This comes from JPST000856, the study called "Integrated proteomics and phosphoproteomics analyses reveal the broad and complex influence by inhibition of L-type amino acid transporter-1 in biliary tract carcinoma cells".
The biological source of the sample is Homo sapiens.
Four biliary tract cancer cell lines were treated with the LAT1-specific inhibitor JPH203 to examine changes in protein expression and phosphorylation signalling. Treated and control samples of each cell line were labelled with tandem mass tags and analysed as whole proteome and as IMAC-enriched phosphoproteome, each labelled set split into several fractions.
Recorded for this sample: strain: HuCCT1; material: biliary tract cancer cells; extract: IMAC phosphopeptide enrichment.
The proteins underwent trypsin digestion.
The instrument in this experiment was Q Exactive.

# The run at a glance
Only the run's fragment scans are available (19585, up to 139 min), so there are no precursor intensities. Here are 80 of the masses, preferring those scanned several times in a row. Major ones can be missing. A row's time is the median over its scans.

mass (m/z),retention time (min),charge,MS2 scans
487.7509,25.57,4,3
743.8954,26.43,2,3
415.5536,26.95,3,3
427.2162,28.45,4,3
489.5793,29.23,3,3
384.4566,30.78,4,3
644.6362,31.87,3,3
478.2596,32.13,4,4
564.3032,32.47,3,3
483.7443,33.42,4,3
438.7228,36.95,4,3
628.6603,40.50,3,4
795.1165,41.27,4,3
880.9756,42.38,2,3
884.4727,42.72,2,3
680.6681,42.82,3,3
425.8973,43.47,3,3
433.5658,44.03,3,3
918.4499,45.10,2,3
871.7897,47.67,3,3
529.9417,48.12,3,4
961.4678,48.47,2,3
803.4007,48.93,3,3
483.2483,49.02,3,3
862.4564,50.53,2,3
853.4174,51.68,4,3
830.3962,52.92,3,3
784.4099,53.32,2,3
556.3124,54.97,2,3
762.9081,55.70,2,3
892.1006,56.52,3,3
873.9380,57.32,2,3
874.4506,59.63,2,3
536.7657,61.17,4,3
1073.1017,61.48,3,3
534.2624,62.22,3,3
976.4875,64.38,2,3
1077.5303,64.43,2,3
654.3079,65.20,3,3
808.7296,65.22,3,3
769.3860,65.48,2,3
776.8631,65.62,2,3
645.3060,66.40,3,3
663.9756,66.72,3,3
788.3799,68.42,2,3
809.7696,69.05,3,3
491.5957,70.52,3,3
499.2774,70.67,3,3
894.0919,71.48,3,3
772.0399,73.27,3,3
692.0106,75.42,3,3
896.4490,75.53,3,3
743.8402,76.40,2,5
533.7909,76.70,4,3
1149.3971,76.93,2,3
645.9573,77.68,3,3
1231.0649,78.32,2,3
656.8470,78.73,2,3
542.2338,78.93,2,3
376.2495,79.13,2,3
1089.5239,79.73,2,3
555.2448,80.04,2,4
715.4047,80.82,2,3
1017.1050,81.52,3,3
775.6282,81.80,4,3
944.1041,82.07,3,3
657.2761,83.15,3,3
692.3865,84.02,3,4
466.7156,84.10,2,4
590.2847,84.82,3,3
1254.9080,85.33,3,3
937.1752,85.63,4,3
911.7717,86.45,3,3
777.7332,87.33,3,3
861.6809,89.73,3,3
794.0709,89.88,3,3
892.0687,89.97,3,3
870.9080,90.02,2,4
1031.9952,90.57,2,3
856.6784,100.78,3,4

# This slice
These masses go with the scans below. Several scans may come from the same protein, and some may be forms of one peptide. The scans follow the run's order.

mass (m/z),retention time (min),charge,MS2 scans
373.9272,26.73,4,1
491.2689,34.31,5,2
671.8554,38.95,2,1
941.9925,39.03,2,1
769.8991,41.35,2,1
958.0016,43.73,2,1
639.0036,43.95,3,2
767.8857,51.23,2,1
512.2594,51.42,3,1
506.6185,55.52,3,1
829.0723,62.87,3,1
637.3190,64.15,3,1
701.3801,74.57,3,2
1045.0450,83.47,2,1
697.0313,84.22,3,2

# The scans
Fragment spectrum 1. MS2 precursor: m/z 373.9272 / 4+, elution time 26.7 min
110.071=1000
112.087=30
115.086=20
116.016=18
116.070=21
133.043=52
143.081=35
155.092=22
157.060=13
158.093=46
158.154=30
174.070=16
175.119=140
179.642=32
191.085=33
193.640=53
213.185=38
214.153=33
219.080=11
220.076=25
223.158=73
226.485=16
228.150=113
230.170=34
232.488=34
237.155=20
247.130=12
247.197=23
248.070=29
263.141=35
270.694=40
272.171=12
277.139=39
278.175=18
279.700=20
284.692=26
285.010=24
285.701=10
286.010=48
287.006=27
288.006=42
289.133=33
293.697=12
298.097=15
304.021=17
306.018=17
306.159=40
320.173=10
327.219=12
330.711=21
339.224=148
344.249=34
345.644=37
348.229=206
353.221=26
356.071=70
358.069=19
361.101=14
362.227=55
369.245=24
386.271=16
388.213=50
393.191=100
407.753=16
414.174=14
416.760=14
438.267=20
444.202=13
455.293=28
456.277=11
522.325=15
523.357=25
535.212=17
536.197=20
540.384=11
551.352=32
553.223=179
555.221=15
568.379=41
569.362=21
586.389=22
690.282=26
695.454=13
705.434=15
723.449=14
Peptide call: (tmt)-RS(ph)LHHC(cam)SMR (very high, 99%)
Peaks accounted for:
| m/z | ion |
|---|---|
| 175.119 | y(1) |
| 306.159 | y(2) |
| 393.191 | y(3) |
| 553.223 | y(4) |
| 690.282 | y(5) |
| 345.644 | y(5)^2 |
| 414.174 | y(6)^2 |
| 386.271 | b(1) |
| 193.640 | b(1)^2 |
| 277.139 | b(2)^2 |
| 158.093 | y(1)-NH3 |
| 289.133 | y(2)-NH3 |
| 535.212 | y(4)-H2O |
| 536.197 | y(4)-NH3 |
| 455.293 | b(2)-H3PO4 |
| 228.150 | b(2)-H3PO4^2 |
| 568.379 | b(3)-H3PO4 |
| 284.692 | b(3)-H3PO4^2 |
| 705.434 | b(4)-H3PO4 |
| 353.221 | b(4)-H3PO4^2 |
| 191.085 | int. SM-CO |
| 219.080 | int. SM |
| 220.076 | int. C(cam)S-CO |
| 248.070 | int. C(cam)S |
| 298.097 | int. HC(cam) |
| 388.213 | int. LHH |
| 110.071 | Imm-H |
| 112.087 | Imm-R-NH3 |
| 133.043 | Imm-C(cam) |
| 230.170 | cleaved tag |

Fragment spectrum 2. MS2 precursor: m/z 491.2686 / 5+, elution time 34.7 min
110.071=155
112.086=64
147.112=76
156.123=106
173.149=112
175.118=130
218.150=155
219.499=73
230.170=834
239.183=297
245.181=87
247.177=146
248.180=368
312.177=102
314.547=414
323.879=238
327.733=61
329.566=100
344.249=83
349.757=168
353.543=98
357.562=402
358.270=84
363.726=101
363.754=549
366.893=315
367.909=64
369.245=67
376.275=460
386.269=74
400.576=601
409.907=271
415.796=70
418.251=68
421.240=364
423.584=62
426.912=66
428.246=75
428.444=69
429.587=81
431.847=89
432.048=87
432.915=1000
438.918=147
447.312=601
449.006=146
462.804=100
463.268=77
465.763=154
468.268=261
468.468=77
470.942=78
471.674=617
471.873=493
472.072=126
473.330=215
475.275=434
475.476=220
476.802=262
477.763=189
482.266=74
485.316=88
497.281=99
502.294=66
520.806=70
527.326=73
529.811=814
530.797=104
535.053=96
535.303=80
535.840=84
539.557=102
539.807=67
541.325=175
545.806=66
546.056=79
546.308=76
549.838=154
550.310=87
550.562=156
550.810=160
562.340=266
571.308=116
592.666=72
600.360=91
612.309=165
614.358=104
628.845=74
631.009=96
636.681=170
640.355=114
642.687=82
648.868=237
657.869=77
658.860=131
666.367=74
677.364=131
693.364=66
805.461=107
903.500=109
Peptide call: no peptide assigned

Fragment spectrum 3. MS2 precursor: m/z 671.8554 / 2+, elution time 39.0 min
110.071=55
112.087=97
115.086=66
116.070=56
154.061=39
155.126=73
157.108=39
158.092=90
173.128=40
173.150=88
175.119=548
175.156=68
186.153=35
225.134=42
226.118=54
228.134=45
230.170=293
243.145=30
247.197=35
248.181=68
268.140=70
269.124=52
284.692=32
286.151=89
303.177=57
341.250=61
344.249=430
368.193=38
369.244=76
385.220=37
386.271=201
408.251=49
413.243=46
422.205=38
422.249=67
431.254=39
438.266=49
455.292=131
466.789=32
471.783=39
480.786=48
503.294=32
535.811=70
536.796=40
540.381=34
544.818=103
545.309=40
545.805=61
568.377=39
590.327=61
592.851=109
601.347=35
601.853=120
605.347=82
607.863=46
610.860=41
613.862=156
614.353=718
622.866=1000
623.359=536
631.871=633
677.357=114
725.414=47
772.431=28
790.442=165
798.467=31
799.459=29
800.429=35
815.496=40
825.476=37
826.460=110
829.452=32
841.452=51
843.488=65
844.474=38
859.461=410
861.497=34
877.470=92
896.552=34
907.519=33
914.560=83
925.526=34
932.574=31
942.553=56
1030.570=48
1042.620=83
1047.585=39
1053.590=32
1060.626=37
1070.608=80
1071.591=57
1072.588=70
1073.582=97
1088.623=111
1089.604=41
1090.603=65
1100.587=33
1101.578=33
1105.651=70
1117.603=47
Peptide call: (tmt)-RS(ph)ISSTVQR (very high, 99%)
Peaks accounted for:
| m/z | ion |
|---|---|
| 175.119 | y(1) |
| 303.177 | y(2) |
| 503.294 | y(4) |
| 590.327 | y(5) |
| 677.357 | y(6) |
| 790.442 | y(7) |
| 386.271 | b(1) |
| 157.108 | y(1)-H2O |
| 158.092 | y(1)-NH3 |
| 286.151 | y(2)-NH3 |
| 385.220 | y(3)-NH3 |
| 243.145 | y(4)-H2O^2 |
| 772.431 | y(7)-H2O |
| 859.461 | y(8)-H3PO4 |
| 455.292 | b(2)-H3PO4 |
| 568.377 | b(3)-H3PO4 |
| 368.193 | b(4)-H2O^2 |
| 843.488 | b(6)-H3PO4 |
| 422.249 | b(6)-H3PO4^2 |
| 942.553 | b(7)-H3PO4 |
| 471.783 | b(7)-H3PO4^2 |
| 1070.608 | b(8)-H3PO4 |
| 535.811 | b(8)-H3PO4^2 |
| 622.866 | p-H3PO4^2 |
| 112.087 | Imm-R-NH3 |
| 230.170 | cleaved tag |

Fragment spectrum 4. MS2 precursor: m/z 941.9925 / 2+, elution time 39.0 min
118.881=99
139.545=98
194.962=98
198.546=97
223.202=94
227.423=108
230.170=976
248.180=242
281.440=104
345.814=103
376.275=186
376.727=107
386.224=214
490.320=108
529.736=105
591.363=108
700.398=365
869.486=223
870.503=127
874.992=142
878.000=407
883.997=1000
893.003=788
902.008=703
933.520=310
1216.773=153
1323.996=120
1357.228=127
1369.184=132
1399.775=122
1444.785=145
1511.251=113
Peptide call: (tmt)-SS(ph)PVNRPSSATNK(tmt) (high, 90%)
Peaks accounted for:
| m/z | ion |
|---|---|
| 376.275 | y(1) |
| 490.320 | y(2) |
| 591.363 | y(3) |
| 933.520 | y(7) |
| 1399.775 | y(11) |
| 700.398 | y(11)^2 |
| 386.224 | b(2)-H3PO4 |
| 893.003 | p-H3PO4^2 |
| 230.170 | cleaved tag |

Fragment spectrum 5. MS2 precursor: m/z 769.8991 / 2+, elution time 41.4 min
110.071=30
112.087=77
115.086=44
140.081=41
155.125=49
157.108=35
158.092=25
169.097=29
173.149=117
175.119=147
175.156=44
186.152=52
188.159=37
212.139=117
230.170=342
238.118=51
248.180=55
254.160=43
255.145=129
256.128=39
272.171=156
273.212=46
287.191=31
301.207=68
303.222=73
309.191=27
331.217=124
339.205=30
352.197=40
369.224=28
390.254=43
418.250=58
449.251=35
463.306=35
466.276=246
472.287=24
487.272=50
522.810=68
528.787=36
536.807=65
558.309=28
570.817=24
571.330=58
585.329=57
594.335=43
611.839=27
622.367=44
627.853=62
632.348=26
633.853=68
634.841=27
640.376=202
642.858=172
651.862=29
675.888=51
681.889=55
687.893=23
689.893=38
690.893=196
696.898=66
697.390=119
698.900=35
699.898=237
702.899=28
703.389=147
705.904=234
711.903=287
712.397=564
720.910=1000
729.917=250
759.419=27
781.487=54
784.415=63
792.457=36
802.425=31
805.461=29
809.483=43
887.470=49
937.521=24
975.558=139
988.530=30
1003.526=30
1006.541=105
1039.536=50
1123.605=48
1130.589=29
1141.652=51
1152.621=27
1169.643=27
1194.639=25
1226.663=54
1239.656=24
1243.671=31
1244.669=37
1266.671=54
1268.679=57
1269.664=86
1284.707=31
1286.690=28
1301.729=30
Peptide call: (tmt)-TSS(ph)ASRPASLPR (high, 90%) / (tmt)-TSSAS(ph)RPASLPR (very low, 5%)
Fragments explained for the leading candidate:
| m/z | ion |
|---|---|
| 175.119 | y(1) |
| 272.171 | y(2) |
| 472.287 | y(4) |
| 640.376 | y(6) |
| 331.217 | b(1) |
| 418.250 | b(2) |
| 157.108 | y(1)-H2O |
| 158.092 | y(1)-NH3 |
| 254.160 | y(2)-H2O |
| 255.145 | y(2)-NH3 |
| 622.367 | y(6)-H2O |
| 937.521 | y(9)-NH3 |
| 487.272 | b(3)-H3PO4 |
| 558.309 | b(4)-H3PO4 |
| 528.787 | b(9)-H3PO4^2 |
| 1169.643 | b(10)-H3PO4 |
| 585.329 | b(10)-H3PO4^2 |
| 633.853 | b(11)-H3PO4^2 |
| 303.222 | a(1) |
| 390.254 | a(2) |
| 720.910 | p-H3PO4^2 |
| 238.118 | int. PAS-H2O |
| 256.128 | int. PAS |
| 112.087 | Imm-R-NH3 |
| 230.170 | cleaved tag |

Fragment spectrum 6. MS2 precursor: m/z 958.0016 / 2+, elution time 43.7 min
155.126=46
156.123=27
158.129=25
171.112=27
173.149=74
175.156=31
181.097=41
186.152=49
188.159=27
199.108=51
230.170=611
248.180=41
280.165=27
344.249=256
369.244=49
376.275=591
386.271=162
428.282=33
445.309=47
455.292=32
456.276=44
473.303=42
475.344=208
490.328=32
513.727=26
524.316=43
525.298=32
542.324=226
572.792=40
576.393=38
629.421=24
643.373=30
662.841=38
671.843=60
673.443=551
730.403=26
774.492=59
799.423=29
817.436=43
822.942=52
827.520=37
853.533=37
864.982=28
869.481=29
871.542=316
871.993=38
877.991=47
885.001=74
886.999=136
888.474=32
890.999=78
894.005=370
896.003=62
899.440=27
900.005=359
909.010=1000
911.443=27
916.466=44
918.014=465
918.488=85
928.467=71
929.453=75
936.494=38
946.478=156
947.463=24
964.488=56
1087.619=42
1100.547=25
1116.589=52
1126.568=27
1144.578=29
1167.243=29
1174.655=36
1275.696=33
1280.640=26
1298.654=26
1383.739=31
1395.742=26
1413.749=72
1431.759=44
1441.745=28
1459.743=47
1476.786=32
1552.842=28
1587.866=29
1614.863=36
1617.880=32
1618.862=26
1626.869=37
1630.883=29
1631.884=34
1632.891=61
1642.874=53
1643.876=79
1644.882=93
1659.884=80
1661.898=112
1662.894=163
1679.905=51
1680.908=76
Peptide call: (tmt)-RSS(ph)TSSEPTPTVK(tmt) (high, 95%)
Peaks accounted for:
| m/z | ion |
|---|---|
| 376.275 | y(1) |
| 475.344 | y(2) |
| 576.393 | y(3) |
| 673.443 | y(4) |
| 774.492 | y(5) |
| 871.542 | y(6) |
| 1087.619 | y(8) |
| 1174.655 | y(9) |
| 1275.696 | y(10) |
| 386.271 | b(1) |
| 473.303 | b(2) |
| 853.533 | y(6)-H2O |
| 1431.759 | y(12)-H3PO4 |
| 455.292 | b(2)-H2O |
| 456.276 | b(2)-NH3 |
| 542.324 | b(3)-H3PO4 |
| 643.373 | b(4)-H3PO4 |
| 730.403 | b(5)-H3PO4 |
| 817.436 | b(6)-H3PO4 |
| 946.478 | b(7)-H3PO4 |
| 513.727 | b(7)-H2O^2 |
| 1144.578 | b(9)-H3PO4 |
| 572.792 | b(9)-H3PO4^2 |
| 671.843 | b(11)-H3PO4^2 |
| 1441.745 | b(12)-H3PO4 |
| 445.309 | a(2) |
| 909.010 | p-H3PO4^2 |
| 171.112 | int. PT-CO |
| 181.097 | int. PT-H2O |
| 199.108 | int. PT |
| 230.170 | cleaved tag |

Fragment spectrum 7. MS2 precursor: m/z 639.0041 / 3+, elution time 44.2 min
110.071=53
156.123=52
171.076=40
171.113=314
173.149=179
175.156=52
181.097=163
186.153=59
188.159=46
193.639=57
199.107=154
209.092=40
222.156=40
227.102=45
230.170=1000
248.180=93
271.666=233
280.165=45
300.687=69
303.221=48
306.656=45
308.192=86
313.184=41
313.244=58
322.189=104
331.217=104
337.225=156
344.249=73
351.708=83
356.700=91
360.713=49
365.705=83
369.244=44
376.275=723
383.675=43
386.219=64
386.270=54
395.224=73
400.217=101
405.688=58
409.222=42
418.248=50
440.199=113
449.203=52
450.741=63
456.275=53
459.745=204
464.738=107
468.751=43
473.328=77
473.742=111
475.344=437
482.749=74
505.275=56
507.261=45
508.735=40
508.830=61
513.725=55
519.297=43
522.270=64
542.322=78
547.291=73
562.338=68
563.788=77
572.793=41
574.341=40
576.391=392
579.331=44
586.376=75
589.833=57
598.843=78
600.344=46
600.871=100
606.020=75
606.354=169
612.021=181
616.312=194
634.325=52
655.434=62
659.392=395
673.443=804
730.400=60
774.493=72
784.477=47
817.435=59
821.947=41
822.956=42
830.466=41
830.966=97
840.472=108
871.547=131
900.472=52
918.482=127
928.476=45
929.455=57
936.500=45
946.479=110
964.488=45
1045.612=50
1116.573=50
The same neutral mass as scan 6, at another charge and at about the same time. The peaks in common include that scan's b(1), y(1), y(2), y(3), y(4), y(5) and y(6).
Peptide call: (tmt)-RSS(ph)TSSEPTPTVK(tmt) (high, 90%) / (tmt)-RS(ph)STSSEPTPTVK(tmt) (very low, 5%)
Fragments explained for the leading candidate:
| m/z | ion |
|---|---|
| 376.275 | y(1) |
| 475.344 | y(2) |
| 576.391 | y(3) |
| 673.443 | y(4) |
| 337.225 | y(4)^2 |
| 774.493 | y(5) |
| 871.547 | y(6) |
| 386.270 | b(1) |
| 193.639 | b(1)^2 |
| 655.434 | y(4)-H2O |
| 456.275 | b(2)-NH3 |
| 542.322 | b(3)-H3PO4 |
| 271.666 | b(3)-H3PO4^2 |
| 322.189 | b(4)-H3PO4^2 |
| 730.400 | b(5)-H3PO4 |
| 365.705 | b(5)-H3PO4^2 |
| 405.688 | b(5)-H2O^2 |
| 817.435 | b(6)-H3PO4 |
| 409.222 | b(6)-H3PO4^2 |
| 449.203 | b(6)-H2O^2 |
| 946.479 | b(7)-H3PO4 |
| 473.742 | b(7)-H3PO4^2 |
| 513.725 | b(7)-H2O^2 |
| 522.270 | b(8)-H3PO4^2 |
| 572.793 | b(9)-H3PO4^2 |
| 230.170 | cleaved tag |

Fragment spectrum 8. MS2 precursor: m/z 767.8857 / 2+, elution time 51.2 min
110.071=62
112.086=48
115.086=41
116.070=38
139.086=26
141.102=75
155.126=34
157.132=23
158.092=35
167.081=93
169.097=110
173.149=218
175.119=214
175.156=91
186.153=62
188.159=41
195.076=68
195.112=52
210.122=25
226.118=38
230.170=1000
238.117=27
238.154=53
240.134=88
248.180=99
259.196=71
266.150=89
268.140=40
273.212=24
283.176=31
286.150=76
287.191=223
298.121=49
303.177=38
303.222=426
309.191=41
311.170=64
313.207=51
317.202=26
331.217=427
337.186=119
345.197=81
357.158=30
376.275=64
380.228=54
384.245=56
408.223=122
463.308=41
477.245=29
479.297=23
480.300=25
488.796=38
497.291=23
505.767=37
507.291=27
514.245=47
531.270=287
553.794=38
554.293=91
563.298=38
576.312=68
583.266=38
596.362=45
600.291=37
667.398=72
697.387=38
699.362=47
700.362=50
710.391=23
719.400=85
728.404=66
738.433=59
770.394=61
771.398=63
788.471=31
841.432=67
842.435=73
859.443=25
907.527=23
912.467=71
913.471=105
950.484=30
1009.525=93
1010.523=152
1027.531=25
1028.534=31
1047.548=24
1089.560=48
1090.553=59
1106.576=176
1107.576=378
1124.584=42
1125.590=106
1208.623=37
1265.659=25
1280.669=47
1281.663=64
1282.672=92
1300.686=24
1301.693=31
Peptide call: (tmt)-TPPAAAVS(ph)PMQR (very high, 99%)
Peaks accounted for:
| m/z | ion |
|---|---|
| 175.119 | y(1) |
| 303.177 | y(2) |
| 531.270 | y(4) |
| 331.217 | b(1) |
| 596.362 | b(4) |
| 667.398 | b(5) |
| 738.433 | b(6) |
| 158.092 | y(1)-NH3 |
| 286.150 | y(2)-NH3 |
| 514.245 | y(4)-NH3 |
| 600.291 | y(5)-H3PO4 |
| 699.362 | y(6)-H3PO4 |
| 770.394 | y(7)-H3PO4 |
| 841.432 | y(8)-H3PO4 |
| 912.467 | y(9)-H3PO4 |
| 1009.525 | y(10)-H3PO4 |
| 1106.576 | y(11)-H3PO4 |
| 553.794 | y(11)-H3PO4^2 |
| 303.222 | a(1) |
| 240.134 | int. PAA |
| 266.150 | int. PPA |
| 311.170 | int. PAAA |
| 337.186 | int. PPAA |
| 357.158 | int. PMQ |
| 408.223 | int. PPAAA |
| 507.291 | int. PPAAAV |
| 112.086 | Imm-R-NH3 |
| 230.170 | cleaved tag |
| 842.435 | y(8)-H3PO4+i |

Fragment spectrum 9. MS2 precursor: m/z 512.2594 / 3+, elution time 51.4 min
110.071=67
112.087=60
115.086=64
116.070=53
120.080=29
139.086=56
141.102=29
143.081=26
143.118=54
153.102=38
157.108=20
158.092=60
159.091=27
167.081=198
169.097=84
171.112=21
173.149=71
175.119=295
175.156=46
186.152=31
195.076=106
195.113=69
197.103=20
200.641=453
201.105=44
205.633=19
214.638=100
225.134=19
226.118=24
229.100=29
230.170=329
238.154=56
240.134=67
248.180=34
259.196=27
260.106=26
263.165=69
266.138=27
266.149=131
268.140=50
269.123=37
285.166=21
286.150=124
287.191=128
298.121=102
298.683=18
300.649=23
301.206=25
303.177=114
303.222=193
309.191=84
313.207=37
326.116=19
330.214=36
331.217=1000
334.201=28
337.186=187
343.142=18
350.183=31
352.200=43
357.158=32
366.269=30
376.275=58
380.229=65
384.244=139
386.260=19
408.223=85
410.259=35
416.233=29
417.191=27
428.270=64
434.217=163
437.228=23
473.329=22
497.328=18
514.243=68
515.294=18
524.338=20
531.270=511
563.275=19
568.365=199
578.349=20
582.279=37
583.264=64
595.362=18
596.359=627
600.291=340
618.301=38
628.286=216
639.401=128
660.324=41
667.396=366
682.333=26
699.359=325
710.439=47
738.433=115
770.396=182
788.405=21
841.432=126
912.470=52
Same neutral mass as scan 8, in a different charge state and at about the same time. Shared peaks include scan 8's b(1), b(4), b(5), b(6), y(1), y(2) and y(4).
Peptide call: (tmt)-TPPAAAVS(ph)PMQR (very high, 99%)
Peaks accounted for:
| m/z | ion |
|---|---|
| 175.119 | y(1) |
| 303.177 | y(2) |
| 434.217 | y(3) |
| 531.270 | y(4) |
| 266.138 | y(4)^2 |
| 331.217 | b(1) |
| 428.270 | b(2) |
| 596.359 | b(4) |
| 667.396 | b(5) |
| 738.433 | b(6) |
| 157.108 | y(1)-H2O |
| 158.092 | y(1)-NH3 |
| 285.166 | y(2)-H2O |
| 286.150 | y(2)-NH3 |
| 417.191 | y(3)-NH3 |
| 514.243 | y(4)-NH3 |
| 600.291 | y(5)-H3PO4 |
| 300.649 | y(5)-H3PO4^2 |
| 699.359 | y(6)-H3PO4 |
| 350.183 | y(6)-H3PO4^2 |
| 770.396 | y(7)-H3PO4 |
| 841.432 | y(8)-H3PO4 |
| 912.470 | y(9)-H3PO4 |
| 410.259 | b(2)-H2O |
| 578.349 | b(4)-H2O |
| 303.222 | a(1) |
| 497.328 | a(3) |
| 568.365 | a(4) |
| 639.401 | a(5) |
| 710.439 | a(6) |
| 115.086 | int. AA-CO |
| 141.102 | int. PA-CO |
| 143.081 | int. AA |
| 143.118 | int. AV-CO |
| 169.097 | int. PA |
| 171.112 | int. AV |
| 195.113 | int. PP |
| 201.105 | int. PM-CO |
| 229.100 | int. PM |
| 240.134 | int. PAA |
| 260.106 | int. MQ |
| 266.149 | int. PPA |
| 337.186 | int. PPAA |
| 357.158 | int. PMQ |
| 408.223 | int. PPAAA |
| 112.087 | Imm-R-NH3 |
| 230.170 | cleaved tag |

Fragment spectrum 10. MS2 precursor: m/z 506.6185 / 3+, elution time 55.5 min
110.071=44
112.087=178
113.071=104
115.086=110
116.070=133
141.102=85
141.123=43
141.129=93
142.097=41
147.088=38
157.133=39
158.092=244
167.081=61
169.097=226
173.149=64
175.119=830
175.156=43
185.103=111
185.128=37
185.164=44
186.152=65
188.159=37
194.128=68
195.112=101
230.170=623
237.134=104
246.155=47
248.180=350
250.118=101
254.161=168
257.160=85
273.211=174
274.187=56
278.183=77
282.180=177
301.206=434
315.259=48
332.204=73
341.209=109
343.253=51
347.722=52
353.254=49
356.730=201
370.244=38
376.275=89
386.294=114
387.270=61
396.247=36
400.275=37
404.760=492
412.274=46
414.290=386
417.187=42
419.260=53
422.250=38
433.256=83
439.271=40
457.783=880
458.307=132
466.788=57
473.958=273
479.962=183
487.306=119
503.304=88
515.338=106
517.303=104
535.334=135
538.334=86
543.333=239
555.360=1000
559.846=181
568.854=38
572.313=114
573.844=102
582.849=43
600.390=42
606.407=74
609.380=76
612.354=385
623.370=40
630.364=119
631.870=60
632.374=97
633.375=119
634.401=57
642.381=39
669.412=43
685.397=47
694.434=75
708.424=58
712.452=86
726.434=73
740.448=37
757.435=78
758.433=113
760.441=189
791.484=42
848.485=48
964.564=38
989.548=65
Peptide call: (tmt)-ALES(ph)PRPALVR (very high, 99%)
Peaks accounted for:
| m/z | ion |
|---|---|
| 175.119 | y(1) |
| 274.187 | y(2) |
| 387.270 | y(3) |
| 458.307 | y(4) |
| 555.360 | y(5) |
| 278.183 | y(5)^2 |
| 404.760 | y(7)^2 |
| 301.206 | b(1) |
| 414.290 | b(2) |
| 543.333 | b(3) |
| 158.092 | y(1)-NH3 |
| 257.160 | y(2)-NH3 |
| 370.244 | y(3)-NH3 |
| 538.334 | y(5)-NH3 |
| 694.434 | y(6)-NH3 |
| 347.722 | y(6)-NH3^2 |
| 791.484 | y(7)-NH3 |
| 396.247 | y(7)-NH3^2 |
| 439.271 | y(8)-H3PO4^2 |
| 612.354 | b(4)-H3PO4 |
| 433.256 | b(6)-H3PO4^2 |
| 517.303 | b(8)-H3PO4^2 |
| 573.844 | b(9)-H3PO4^2 |
| 273.211 | a(1) |
| 386.294 | a(2) |
| 515.338 | a(3) |
| 473.958 | p-H3PO4^3 |
| 141.102 | int. PA-CO |
| 157.133 | int. AL-CO |
| 169.097 | int. PA |
| 185.128 | int. AL |
| 254.161 | int. PR |
| 282.180 | int. PAL |
| 422.250 | int. PRPA |
| 535.334 | int. PRPAL |
| 634.401 | int. PRPALV |
| 112.087 | Imm-R-NH3 |
| 230.170 | cleaved tag |

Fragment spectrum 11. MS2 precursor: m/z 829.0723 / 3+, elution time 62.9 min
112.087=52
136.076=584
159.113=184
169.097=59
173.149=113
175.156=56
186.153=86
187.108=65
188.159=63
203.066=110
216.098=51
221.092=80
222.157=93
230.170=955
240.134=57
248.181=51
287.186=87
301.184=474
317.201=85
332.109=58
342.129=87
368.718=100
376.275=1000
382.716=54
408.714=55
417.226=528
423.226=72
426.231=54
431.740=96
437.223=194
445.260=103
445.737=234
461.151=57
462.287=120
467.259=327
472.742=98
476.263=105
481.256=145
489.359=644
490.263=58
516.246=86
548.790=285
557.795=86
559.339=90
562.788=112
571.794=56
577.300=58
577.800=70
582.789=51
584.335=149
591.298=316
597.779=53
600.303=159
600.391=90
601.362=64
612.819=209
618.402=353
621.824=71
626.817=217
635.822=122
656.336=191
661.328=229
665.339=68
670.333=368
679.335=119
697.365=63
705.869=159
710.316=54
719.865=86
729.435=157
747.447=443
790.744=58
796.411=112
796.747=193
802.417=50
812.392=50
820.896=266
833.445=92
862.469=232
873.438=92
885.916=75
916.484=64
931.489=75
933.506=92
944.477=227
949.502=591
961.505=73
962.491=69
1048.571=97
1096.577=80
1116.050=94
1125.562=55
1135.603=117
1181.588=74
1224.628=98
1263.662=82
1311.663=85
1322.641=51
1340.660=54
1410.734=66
Peptide call: (tmt)-SQRYS(ph)GAYGASVSDEELK(tmt) (very high, 99%)
Peaks accounted for:
| m/z | ion |
|---|---|
| 376.275 | y(1) |
| 489.359 | y(2) |
| 618.402 | y(3) |
| 747.447 | y(4) |
| 862.469 | y(5) |
| 431.740 | y(5)^2 |
| 949.502 | y(6) |
| 1048.571 | y(7) |
| 1135.603 | y(8) |
| 1263.662 | y(10) |
| 317.201 | b(1) |
| 445.260 | b(2) |
| 601.362 | b(3) |
| 301.184 | b(3)^2 |
| 382.716 | b(4)^2 |
| 600.391 | y(3)-H2O |
| 729.435 | y(4)-H2O |
| 423.226 | y(5)-NH3^2 |
| 931.489 | y(6)-H2O |
| 584.335 | b(3)-NH3 |
| 833.445 | b(5)-H3PO4 |
| 417.226 | b(5)-H3PO4^2 |
| 445.737 | b(6)-H3PO4^2 |
| 961.505 | b(7)-H3PO4 |
| 481.256 | b(7)-H3PO4^2 |
| 562.788 | b(8)-H3PO4^2 |
| 1181.588 | b(9)-H3PO4 |
| 591.298 | b(9)-H3PO4^2 |
| 626.817 | b(10)-H3PO4^2 |
| 670.333 | b(11)-H3PO4^2 |
| 710.316 | b(11)-H2O^2 |
| 719.865 | b(12)-H3PO4^2 |
| 820.896 | b(14)-H3PO4^2 |
| 796.411 | p-H3PO4^3 |
| 159.113 | int. SV-CO |
| 169.097 | int. SV-H2O |
| 187.108 | int. SV |
| 203.066 | int. SD |
| 216.098 | int. GAS |
| 221.092 | int. YG |
| 332.109 | int. SDE |
| 461.151 | int. SDEE |
| 112.087 | Imm-R-NH3 |
| 136.076 | Imm-Y |
| 230.170 | cleaved tag |
| 796.747 | p-H3PO4^3+i |

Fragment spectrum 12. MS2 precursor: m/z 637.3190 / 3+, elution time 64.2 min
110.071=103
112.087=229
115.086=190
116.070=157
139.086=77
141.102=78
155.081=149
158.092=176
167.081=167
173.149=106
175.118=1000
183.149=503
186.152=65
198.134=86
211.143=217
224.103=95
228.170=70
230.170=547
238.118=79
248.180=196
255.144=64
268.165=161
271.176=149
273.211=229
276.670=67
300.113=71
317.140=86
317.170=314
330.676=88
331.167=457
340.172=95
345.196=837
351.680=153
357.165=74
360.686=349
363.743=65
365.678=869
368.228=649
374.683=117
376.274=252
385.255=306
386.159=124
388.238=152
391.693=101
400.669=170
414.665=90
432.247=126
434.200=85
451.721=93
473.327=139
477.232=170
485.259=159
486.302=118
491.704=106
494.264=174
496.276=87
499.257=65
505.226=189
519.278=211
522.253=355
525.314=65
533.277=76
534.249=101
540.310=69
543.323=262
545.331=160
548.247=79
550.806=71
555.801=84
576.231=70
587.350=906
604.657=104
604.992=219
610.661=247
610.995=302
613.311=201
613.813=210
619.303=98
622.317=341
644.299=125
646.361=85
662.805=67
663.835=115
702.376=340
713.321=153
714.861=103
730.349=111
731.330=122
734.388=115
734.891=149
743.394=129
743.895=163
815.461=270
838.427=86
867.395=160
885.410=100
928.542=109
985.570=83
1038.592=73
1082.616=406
Peptide call: (tmt)-DC(cam)RS(ph)PGLLDTTPIR (very high, 99%)
Peaks accounted for:
| m/z | ion |
|---|---|
| 175.118 | y(1) |
| 385.255 | y(3) |
| 486.302 | y(4) |
| 587.350 | y(5) |
| 702.376 | y(6) |
| 815.461 | y(7) |
| 928.542 | y(8) |
| 985.570 | y(9) |
| 1082.616 | y(10) |
| 345.196 | b(1) |
| 505.226 | b(2) |
| 331.167 | b(3)^2 |
| 414.665 | b(4)^2 |
| 491.704 | b(6)^2 |
| 548.247 | b(7)^2 |
| 158.092 | y(1)-NH3 |
| 271.176 | y(2)-NH3 |
| 368.228 | y(3)-NH3 |
| 734.388 | y(13)-H3PO4^2 |
| 644.299 | b(3)-NH3 |
| 730.349 | b(4)-H3PO4 |
| 365.678 | b(4)-H3PO4^2 |
| 499.257 | b(7)-H3PO4^2 |
| 555.801 | b(8)-H3PO4^2 |
| 613.311 | b(9)-H3PO4^2 |
| 663.835 | b(10)-H3PO4^2 |
| 477.232 | a(2) |
| 604.657 | p-H3PO4^3 |
| 155.081 | int. PG |
| 183.149 | int. PI-CO |
| 211.143 | int. PI |
| 268.165 | int. PGL |
| 317.140 | int. C(cam)R |
| 496.276 | int. PGLLD |
| 112.087 | Imm-R-NH3 |
| 230.170 | cleaved tag |
| 604.992 | p-H3PO4^3+i |
| 613.813 | b(9)-H3PO4^2+i |
| 734.891 | y(13)-H3PO4^2+i |

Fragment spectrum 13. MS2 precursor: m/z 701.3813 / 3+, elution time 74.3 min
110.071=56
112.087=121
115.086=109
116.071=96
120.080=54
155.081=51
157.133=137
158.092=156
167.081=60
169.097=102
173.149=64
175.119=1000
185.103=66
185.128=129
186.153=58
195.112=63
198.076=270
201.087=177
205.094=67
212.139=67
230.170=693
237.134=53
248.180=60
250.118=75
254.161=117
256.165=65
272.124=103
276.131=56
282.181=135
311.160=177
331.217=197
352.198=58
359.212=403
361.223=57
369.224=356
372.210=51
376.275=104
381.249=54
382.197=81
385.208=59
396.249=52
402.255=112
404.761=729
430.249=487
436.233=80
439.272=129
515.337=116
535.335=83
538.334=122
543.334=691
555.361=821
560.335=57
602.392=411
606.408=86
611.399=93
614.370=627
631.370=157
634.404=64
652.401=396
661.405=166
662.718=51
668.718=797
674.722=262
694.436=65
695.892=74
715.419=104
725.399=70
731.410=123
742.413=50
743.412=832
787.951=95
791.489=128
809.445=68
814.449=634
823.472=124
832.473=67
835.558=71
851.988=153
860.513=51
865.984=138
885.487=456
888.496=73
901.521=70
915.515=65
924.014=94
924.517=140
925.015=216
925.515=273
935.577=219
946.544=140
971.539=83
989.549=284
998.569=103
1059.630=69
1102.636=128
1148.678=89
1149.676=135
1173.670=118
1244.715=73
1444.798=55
Against scan 10, the neutral mass is about 584.29 Da heavier. Recurring here: scan 10's y(1), y(5) and y(7)^2. Moved by the same mass: that scan's b(1) to 885.487 (b(7) here), b(2) to 998.569 (b(8) here).
Peptide call: (tmt)-EALAEAALES(ph)PRPALVR (very high, 99%)
Peaks accounted for:
| m/z | ion |
|---|---|
| 175.119 | y(1) |
| 555.361 | y(5) |
| 404.761 | y(7)^2 |
| 359.212 | b(1) |
| 430.249 | b(2) |
| 543.334 | b(3) |
| 614.370 | b(4) |
| 743.412 | b(5) |
| 814.449 | b(6) |
| 885.487 | b(7) |
| 998.569 | b(8) |
| 158.092 | y(1)-NH3 |
| 538.334 | y(5)-NH3 |
| 694.436 | y(6)-NH3 |
| 791.489 | y(7)-NH3 |
| 396.249 | y(7)-NH3^2 |
| 439.272 | y(8)-H3PO4^2 |
| 560.335 | y(10)-H3PO4^2 |
| 631.370 | y(12)-H3PO4^2 |
| 695.892 | y(13)-H3PO4^2 |
| 731.410 | y(14)-H3PO4^2 |
| 787.951 | y(15)-H3PO4^2 |
| 823.472 | y(16)-H3PO4^2 |
| 725.399 | b(5)-H2O |
| 809.445 | b(14)-H3PO4^2 |
| 865.984 | b(15)-H3PO4^2 |
| 915.515 | b(16)-H3PO4^2 |
| 331.217 | a(1) |
| 402.255 | a(2) |
| 515.337 | a(3) |
| 715.419 | a(5) |
| 668.718 | p-H3PO4^3 |
| 157.133 | int. AL-CO |
| 169.097 | int. PA |
| 185.128 | int. AL |
| 201.087 | int. AE |
| 254.161 | int. PR |
| 256.165 | int. ALA |
| 272.124 | int. AEA |
| 282.181 | int. PAL |
| 381.249 | int. PALV |
| 385.208 | int. ALAE |
| 535.335 | int. PRPAL |
| 634.404 | int. PRPALV |
| 112.087 | Imm-R-NH3 |
| 230.170 | cleaved tag |

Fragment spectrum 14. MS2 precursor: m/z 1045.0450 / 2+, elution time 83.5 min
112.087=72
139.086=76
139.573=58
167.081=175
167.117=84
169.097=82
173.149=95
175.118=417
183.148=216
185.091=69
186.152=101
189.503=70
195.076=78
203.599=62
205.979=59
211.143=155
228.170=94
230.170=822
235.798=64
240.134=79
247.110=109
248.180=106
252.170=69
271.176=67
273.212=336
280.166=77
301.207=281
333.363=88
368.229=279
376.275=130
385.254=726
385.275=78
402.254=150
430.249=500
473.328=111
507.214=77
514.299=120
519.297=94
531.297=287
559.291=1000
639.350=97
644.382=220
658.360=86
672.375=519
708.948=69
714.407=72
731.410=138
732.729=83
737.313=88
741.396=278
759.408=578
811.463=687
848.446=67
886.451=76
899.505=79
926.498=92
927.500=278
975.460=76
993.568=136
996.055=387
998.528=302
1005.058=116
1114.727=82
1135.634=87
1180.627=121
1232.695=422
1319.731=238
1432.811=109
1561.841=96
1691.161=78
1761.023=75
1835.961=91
Peptide call: (tmt)-AEELSPAALS(ph)PSLEPIR (very high, 99%)
Peaks accounted for:
| m/z | ion |
|---|---|
| 175.118 | y(1) |
| 385.254 | y(3) |
| 514.299 | y(4) |
| 714.407 | y(6) |
| 811.463 | y(7) |
| 301.207 | b(1) |
| 430.249 | b(2) |
| 559.291 | b(3) |
| 672.375 | b(4) |
| 759.408 | b(5) |
| 927.500 | b(7) |
| 998.528 | b(8) |
| 271.176 | y(2)-NH3 |
| 368.229 | y(3)-NH3 |
| 993.568 | y(9)-H3PO4 |
| 1135.634 | y(11)-H3PO4 |
| 1232.695 | y(12)-H3PO4 |
| 1319.731 | y(13)-H3PO4 |
| 1432.811 | y(14)-H3PO4 |
| 1561.841 | y(15)-H3PO4 |
| 741.396 | b(5)-H2O |
| 1180.627 | b(10)-H3PO4 |
| 273.212 | a(1) |
| 402.254 | a(2) |
| 531.297 | a(3) |
| 644.382 | a(4) |
| 731.410 | a(5) |
| 899.505 | a(7) |
| 996.055 | p-H3PO4^2 |
| 167.081 | int. SP-H2O |
| 169.097 | int. PA |
| 183.148 | int. PI-CO |
| 185.091 | int. SP |
| 211.143 | int. PI |
| 240.134 | int. PAA |
| 112.087 | Imm-R-NH3 |
| 230.170 | cleaved tag |

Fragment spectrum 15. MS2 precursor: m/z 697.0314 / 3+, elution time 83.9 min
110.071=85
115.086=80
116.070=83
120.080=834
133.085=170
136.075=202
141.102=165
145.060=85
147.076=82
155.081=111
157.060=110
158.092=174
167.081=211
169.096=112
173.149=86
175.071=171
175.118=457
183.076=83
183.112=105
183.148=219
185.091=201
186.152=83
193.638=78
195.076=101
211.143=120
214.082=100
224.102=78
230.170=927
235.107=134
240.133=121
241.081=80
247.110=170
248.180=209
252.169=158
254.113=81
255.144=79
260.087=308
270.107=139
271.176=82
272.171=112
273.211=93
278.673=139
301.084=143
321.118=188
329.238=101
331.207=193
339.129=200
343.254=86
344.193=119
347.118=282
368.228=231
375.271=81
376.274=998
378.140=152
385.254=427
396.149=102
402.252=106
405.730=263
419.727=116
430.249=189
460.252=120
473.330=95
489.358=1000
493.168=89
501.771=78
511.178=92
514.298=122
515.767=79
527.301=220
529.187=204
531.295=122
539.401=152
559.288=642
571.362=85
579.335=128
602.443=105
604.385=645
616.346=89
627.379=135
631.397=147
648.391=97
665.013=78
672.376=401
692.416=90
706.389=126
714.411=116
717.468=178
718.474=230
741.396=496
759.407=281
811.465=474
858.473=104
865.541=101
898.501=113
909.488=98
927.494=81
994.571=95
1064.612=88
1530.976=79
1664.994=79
The same neutral mass as scan 14, at another charge and at about the same time. Shared peaks include scan 14's b(4), b(5), b(7), y(1), y(3), y(4), y(6) and y(7).
Peptide call: (tmt)-AEELSPAALS(ph)PSLEPIR (high, 90%) / (tmt)-AEELS(ph)PAALSPSLEPIR (very low, 10%)
Fragments explained for the leading candidate:
| m/z | ion |
|---|---|
| 175.118 | y(1) |
| 385.254 | y(3) |
| 514.298 | y(4) |
| 627.379 | y(5) |
| 714.411 | y(6) |
| 811.465 | y(7) |
| 430.249 | b(2) |
| 559.288 | b(3) |
| 672.376 | b(4) |
| 759.407 | b(5) |
| 927.494 | b(7) |
| 158.092 | y(1)-NH3 |
| 271.176 | y(2)-NH3 |
| 368.228 | y(3)-NH3 |
| 1064.612 | y(10)-H3PO4 |
| 741.396 | b(5)-H2O |
| 909.488 | b(7)-H2O |
| 273.211 | a(1) |
| 402.252 | a(2) |
| 531.295 | a(3) |
| 240.133 | int. PAA |
| 378.140 | int. LS(ph)P |
| 230.170 | cleaved tag |

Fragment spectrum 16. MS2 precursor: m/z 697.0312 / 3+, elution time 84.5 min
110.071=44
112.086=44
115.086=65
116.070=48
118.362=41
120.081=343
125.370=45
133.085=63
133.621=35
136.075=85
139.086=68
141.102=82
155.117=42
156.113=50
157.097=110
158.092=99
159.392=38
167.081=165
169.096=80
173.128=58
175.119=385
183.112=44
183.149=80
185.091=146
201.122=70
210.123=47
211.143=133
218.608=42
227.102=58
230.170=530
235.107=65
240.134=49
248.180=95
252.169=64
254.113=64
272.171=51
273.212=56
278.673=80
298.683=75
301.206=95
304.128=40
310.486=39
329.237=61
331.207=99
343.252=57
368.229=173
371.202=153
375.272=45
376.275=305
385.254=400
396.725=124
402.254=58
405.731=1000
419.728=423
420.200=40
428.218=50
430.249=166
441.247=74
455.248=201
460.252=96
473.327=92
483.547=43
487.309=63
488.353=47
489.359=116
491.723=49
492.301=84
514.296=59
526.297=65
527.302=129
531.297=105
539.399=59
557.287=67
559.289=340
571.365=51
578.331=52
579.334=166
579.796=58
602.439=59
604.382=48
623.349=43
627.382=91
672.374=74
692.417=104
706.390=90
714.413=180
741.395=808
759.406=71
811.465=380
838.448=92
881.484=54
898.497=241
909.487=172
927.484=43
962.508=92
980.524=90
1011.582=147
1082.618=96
Same precursor as scan 15. A modification may sit on another residue here, which would move the fragments between the two sites. The peaks in common include that scan's b(3), b(4), y(1), y(3), y(4), y(5), y(6) and y(7).
Peptide call: (tmt)-AEELS(ph)PAALSPSLEPIR (very high, 99%)
Peaks accounted for:
| m/z | ion |
|---|---|
| 175.119 | y(1) |
| 385.254 | y(3) |
| 514.296 | y(4) |
| 627.382 | y(5) |
| 714.413 | y(6) |
| 811.465 | y(7) |
| 898.497 | y(8) |
| 1011.582 | y(9) |
| 1082.618 | y(10) |
| 301.206 | b(1) |
| 430.249 | b(2) |
| 559.289 | b(3) |
| 672.374 | b(4) |
| 158.092 | y(1)-NH3 |
| 368.229 | y(3)-NH3 |
| 741.395 | b(5)-H3PO4 |
| 838.448 | b(6)-H3PO4 |
| 909.487 | b(7)-H3PO4 |
| 980.524 | b(8)-H3PO4 |
| 273.212 | a(1) |
| 402.254 | a(2) |
| 531.297 | a(3) |
| 240.134 | int. PAA |
| 112.086 | Imm-R-NH3 |
| 230.170 | cleaved tag |

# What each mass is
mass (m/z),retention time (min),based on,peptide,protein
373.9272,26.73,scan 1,(tmt)-RS(ph)LHHC(cam)SMR,RHBDF2
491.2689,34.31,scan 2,unknown,-
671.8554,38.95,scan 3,(tmt)-RS(ph)ISSTVQR,RHBDF2
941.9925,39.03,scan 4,(tmt)-SS(ph)PVNRPSSATNK(tmt),EP400
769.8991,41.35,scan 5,(tmt)-TSS(ph)ASRPASLPR (site uncertain),SPECC1L
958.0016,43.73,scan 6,(tmt)-RSS(ph)TSSEPTPTVK(tmt),SPECC1L
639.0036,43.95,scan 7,(tmt)-RSS(ph)TSSEPTPTVK(tmt) (site uncertain),SPECC1L
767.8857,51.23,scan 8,(tmt)-TPPAAAVS(ph)PMQR,SPECC1L
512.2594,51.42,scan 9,(tmt)-TPPAAAVS(ph)PMQR,SPECC1L
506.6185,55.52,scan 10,(tmt)-ALES(ph)PRPALVR,NHERF1
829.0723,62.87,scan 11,(tmt)-SQRYS(ph)GAYGASVSDEELK(tmt),CHCHD3
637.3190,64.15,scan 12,(tmt)-DC(cam)RS(ph)PGLLDTTPIR,SLX4
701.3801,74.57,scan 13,(tmt)-EALAEAALES(ph)PRPALVR,NHERF1
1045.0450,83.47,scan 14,(tmt)-AEELSPAALS(ph)PSLEPIR,ARHGEF5
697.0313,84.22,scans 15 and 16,(tmt)-AEELS(ph)PAALSPSLEPIR,ARHGEF5

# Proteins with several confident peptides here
- Scans 1 and 3: 2 peptides of Inactive rhomboid protein 2 (RHBDF2, Q6PJF5). These scans cover residues 142-150 and 384-392 of its 856 residues.
- Scans 5, 6, 7, 8 and 9: 3 peptides of Cytospin-A (SPECC1L, Q69YQ0). These scans cover residues 830-842, 874-885 and 920-931 of its 1117 residues.
- Scans 10 and 13: 2 peptides of Na(+)/H(+) exchange regulatory cofactor NHE-RF1 (NHERF1, O14745). These scans cover residues 271-287 of its 358 residues.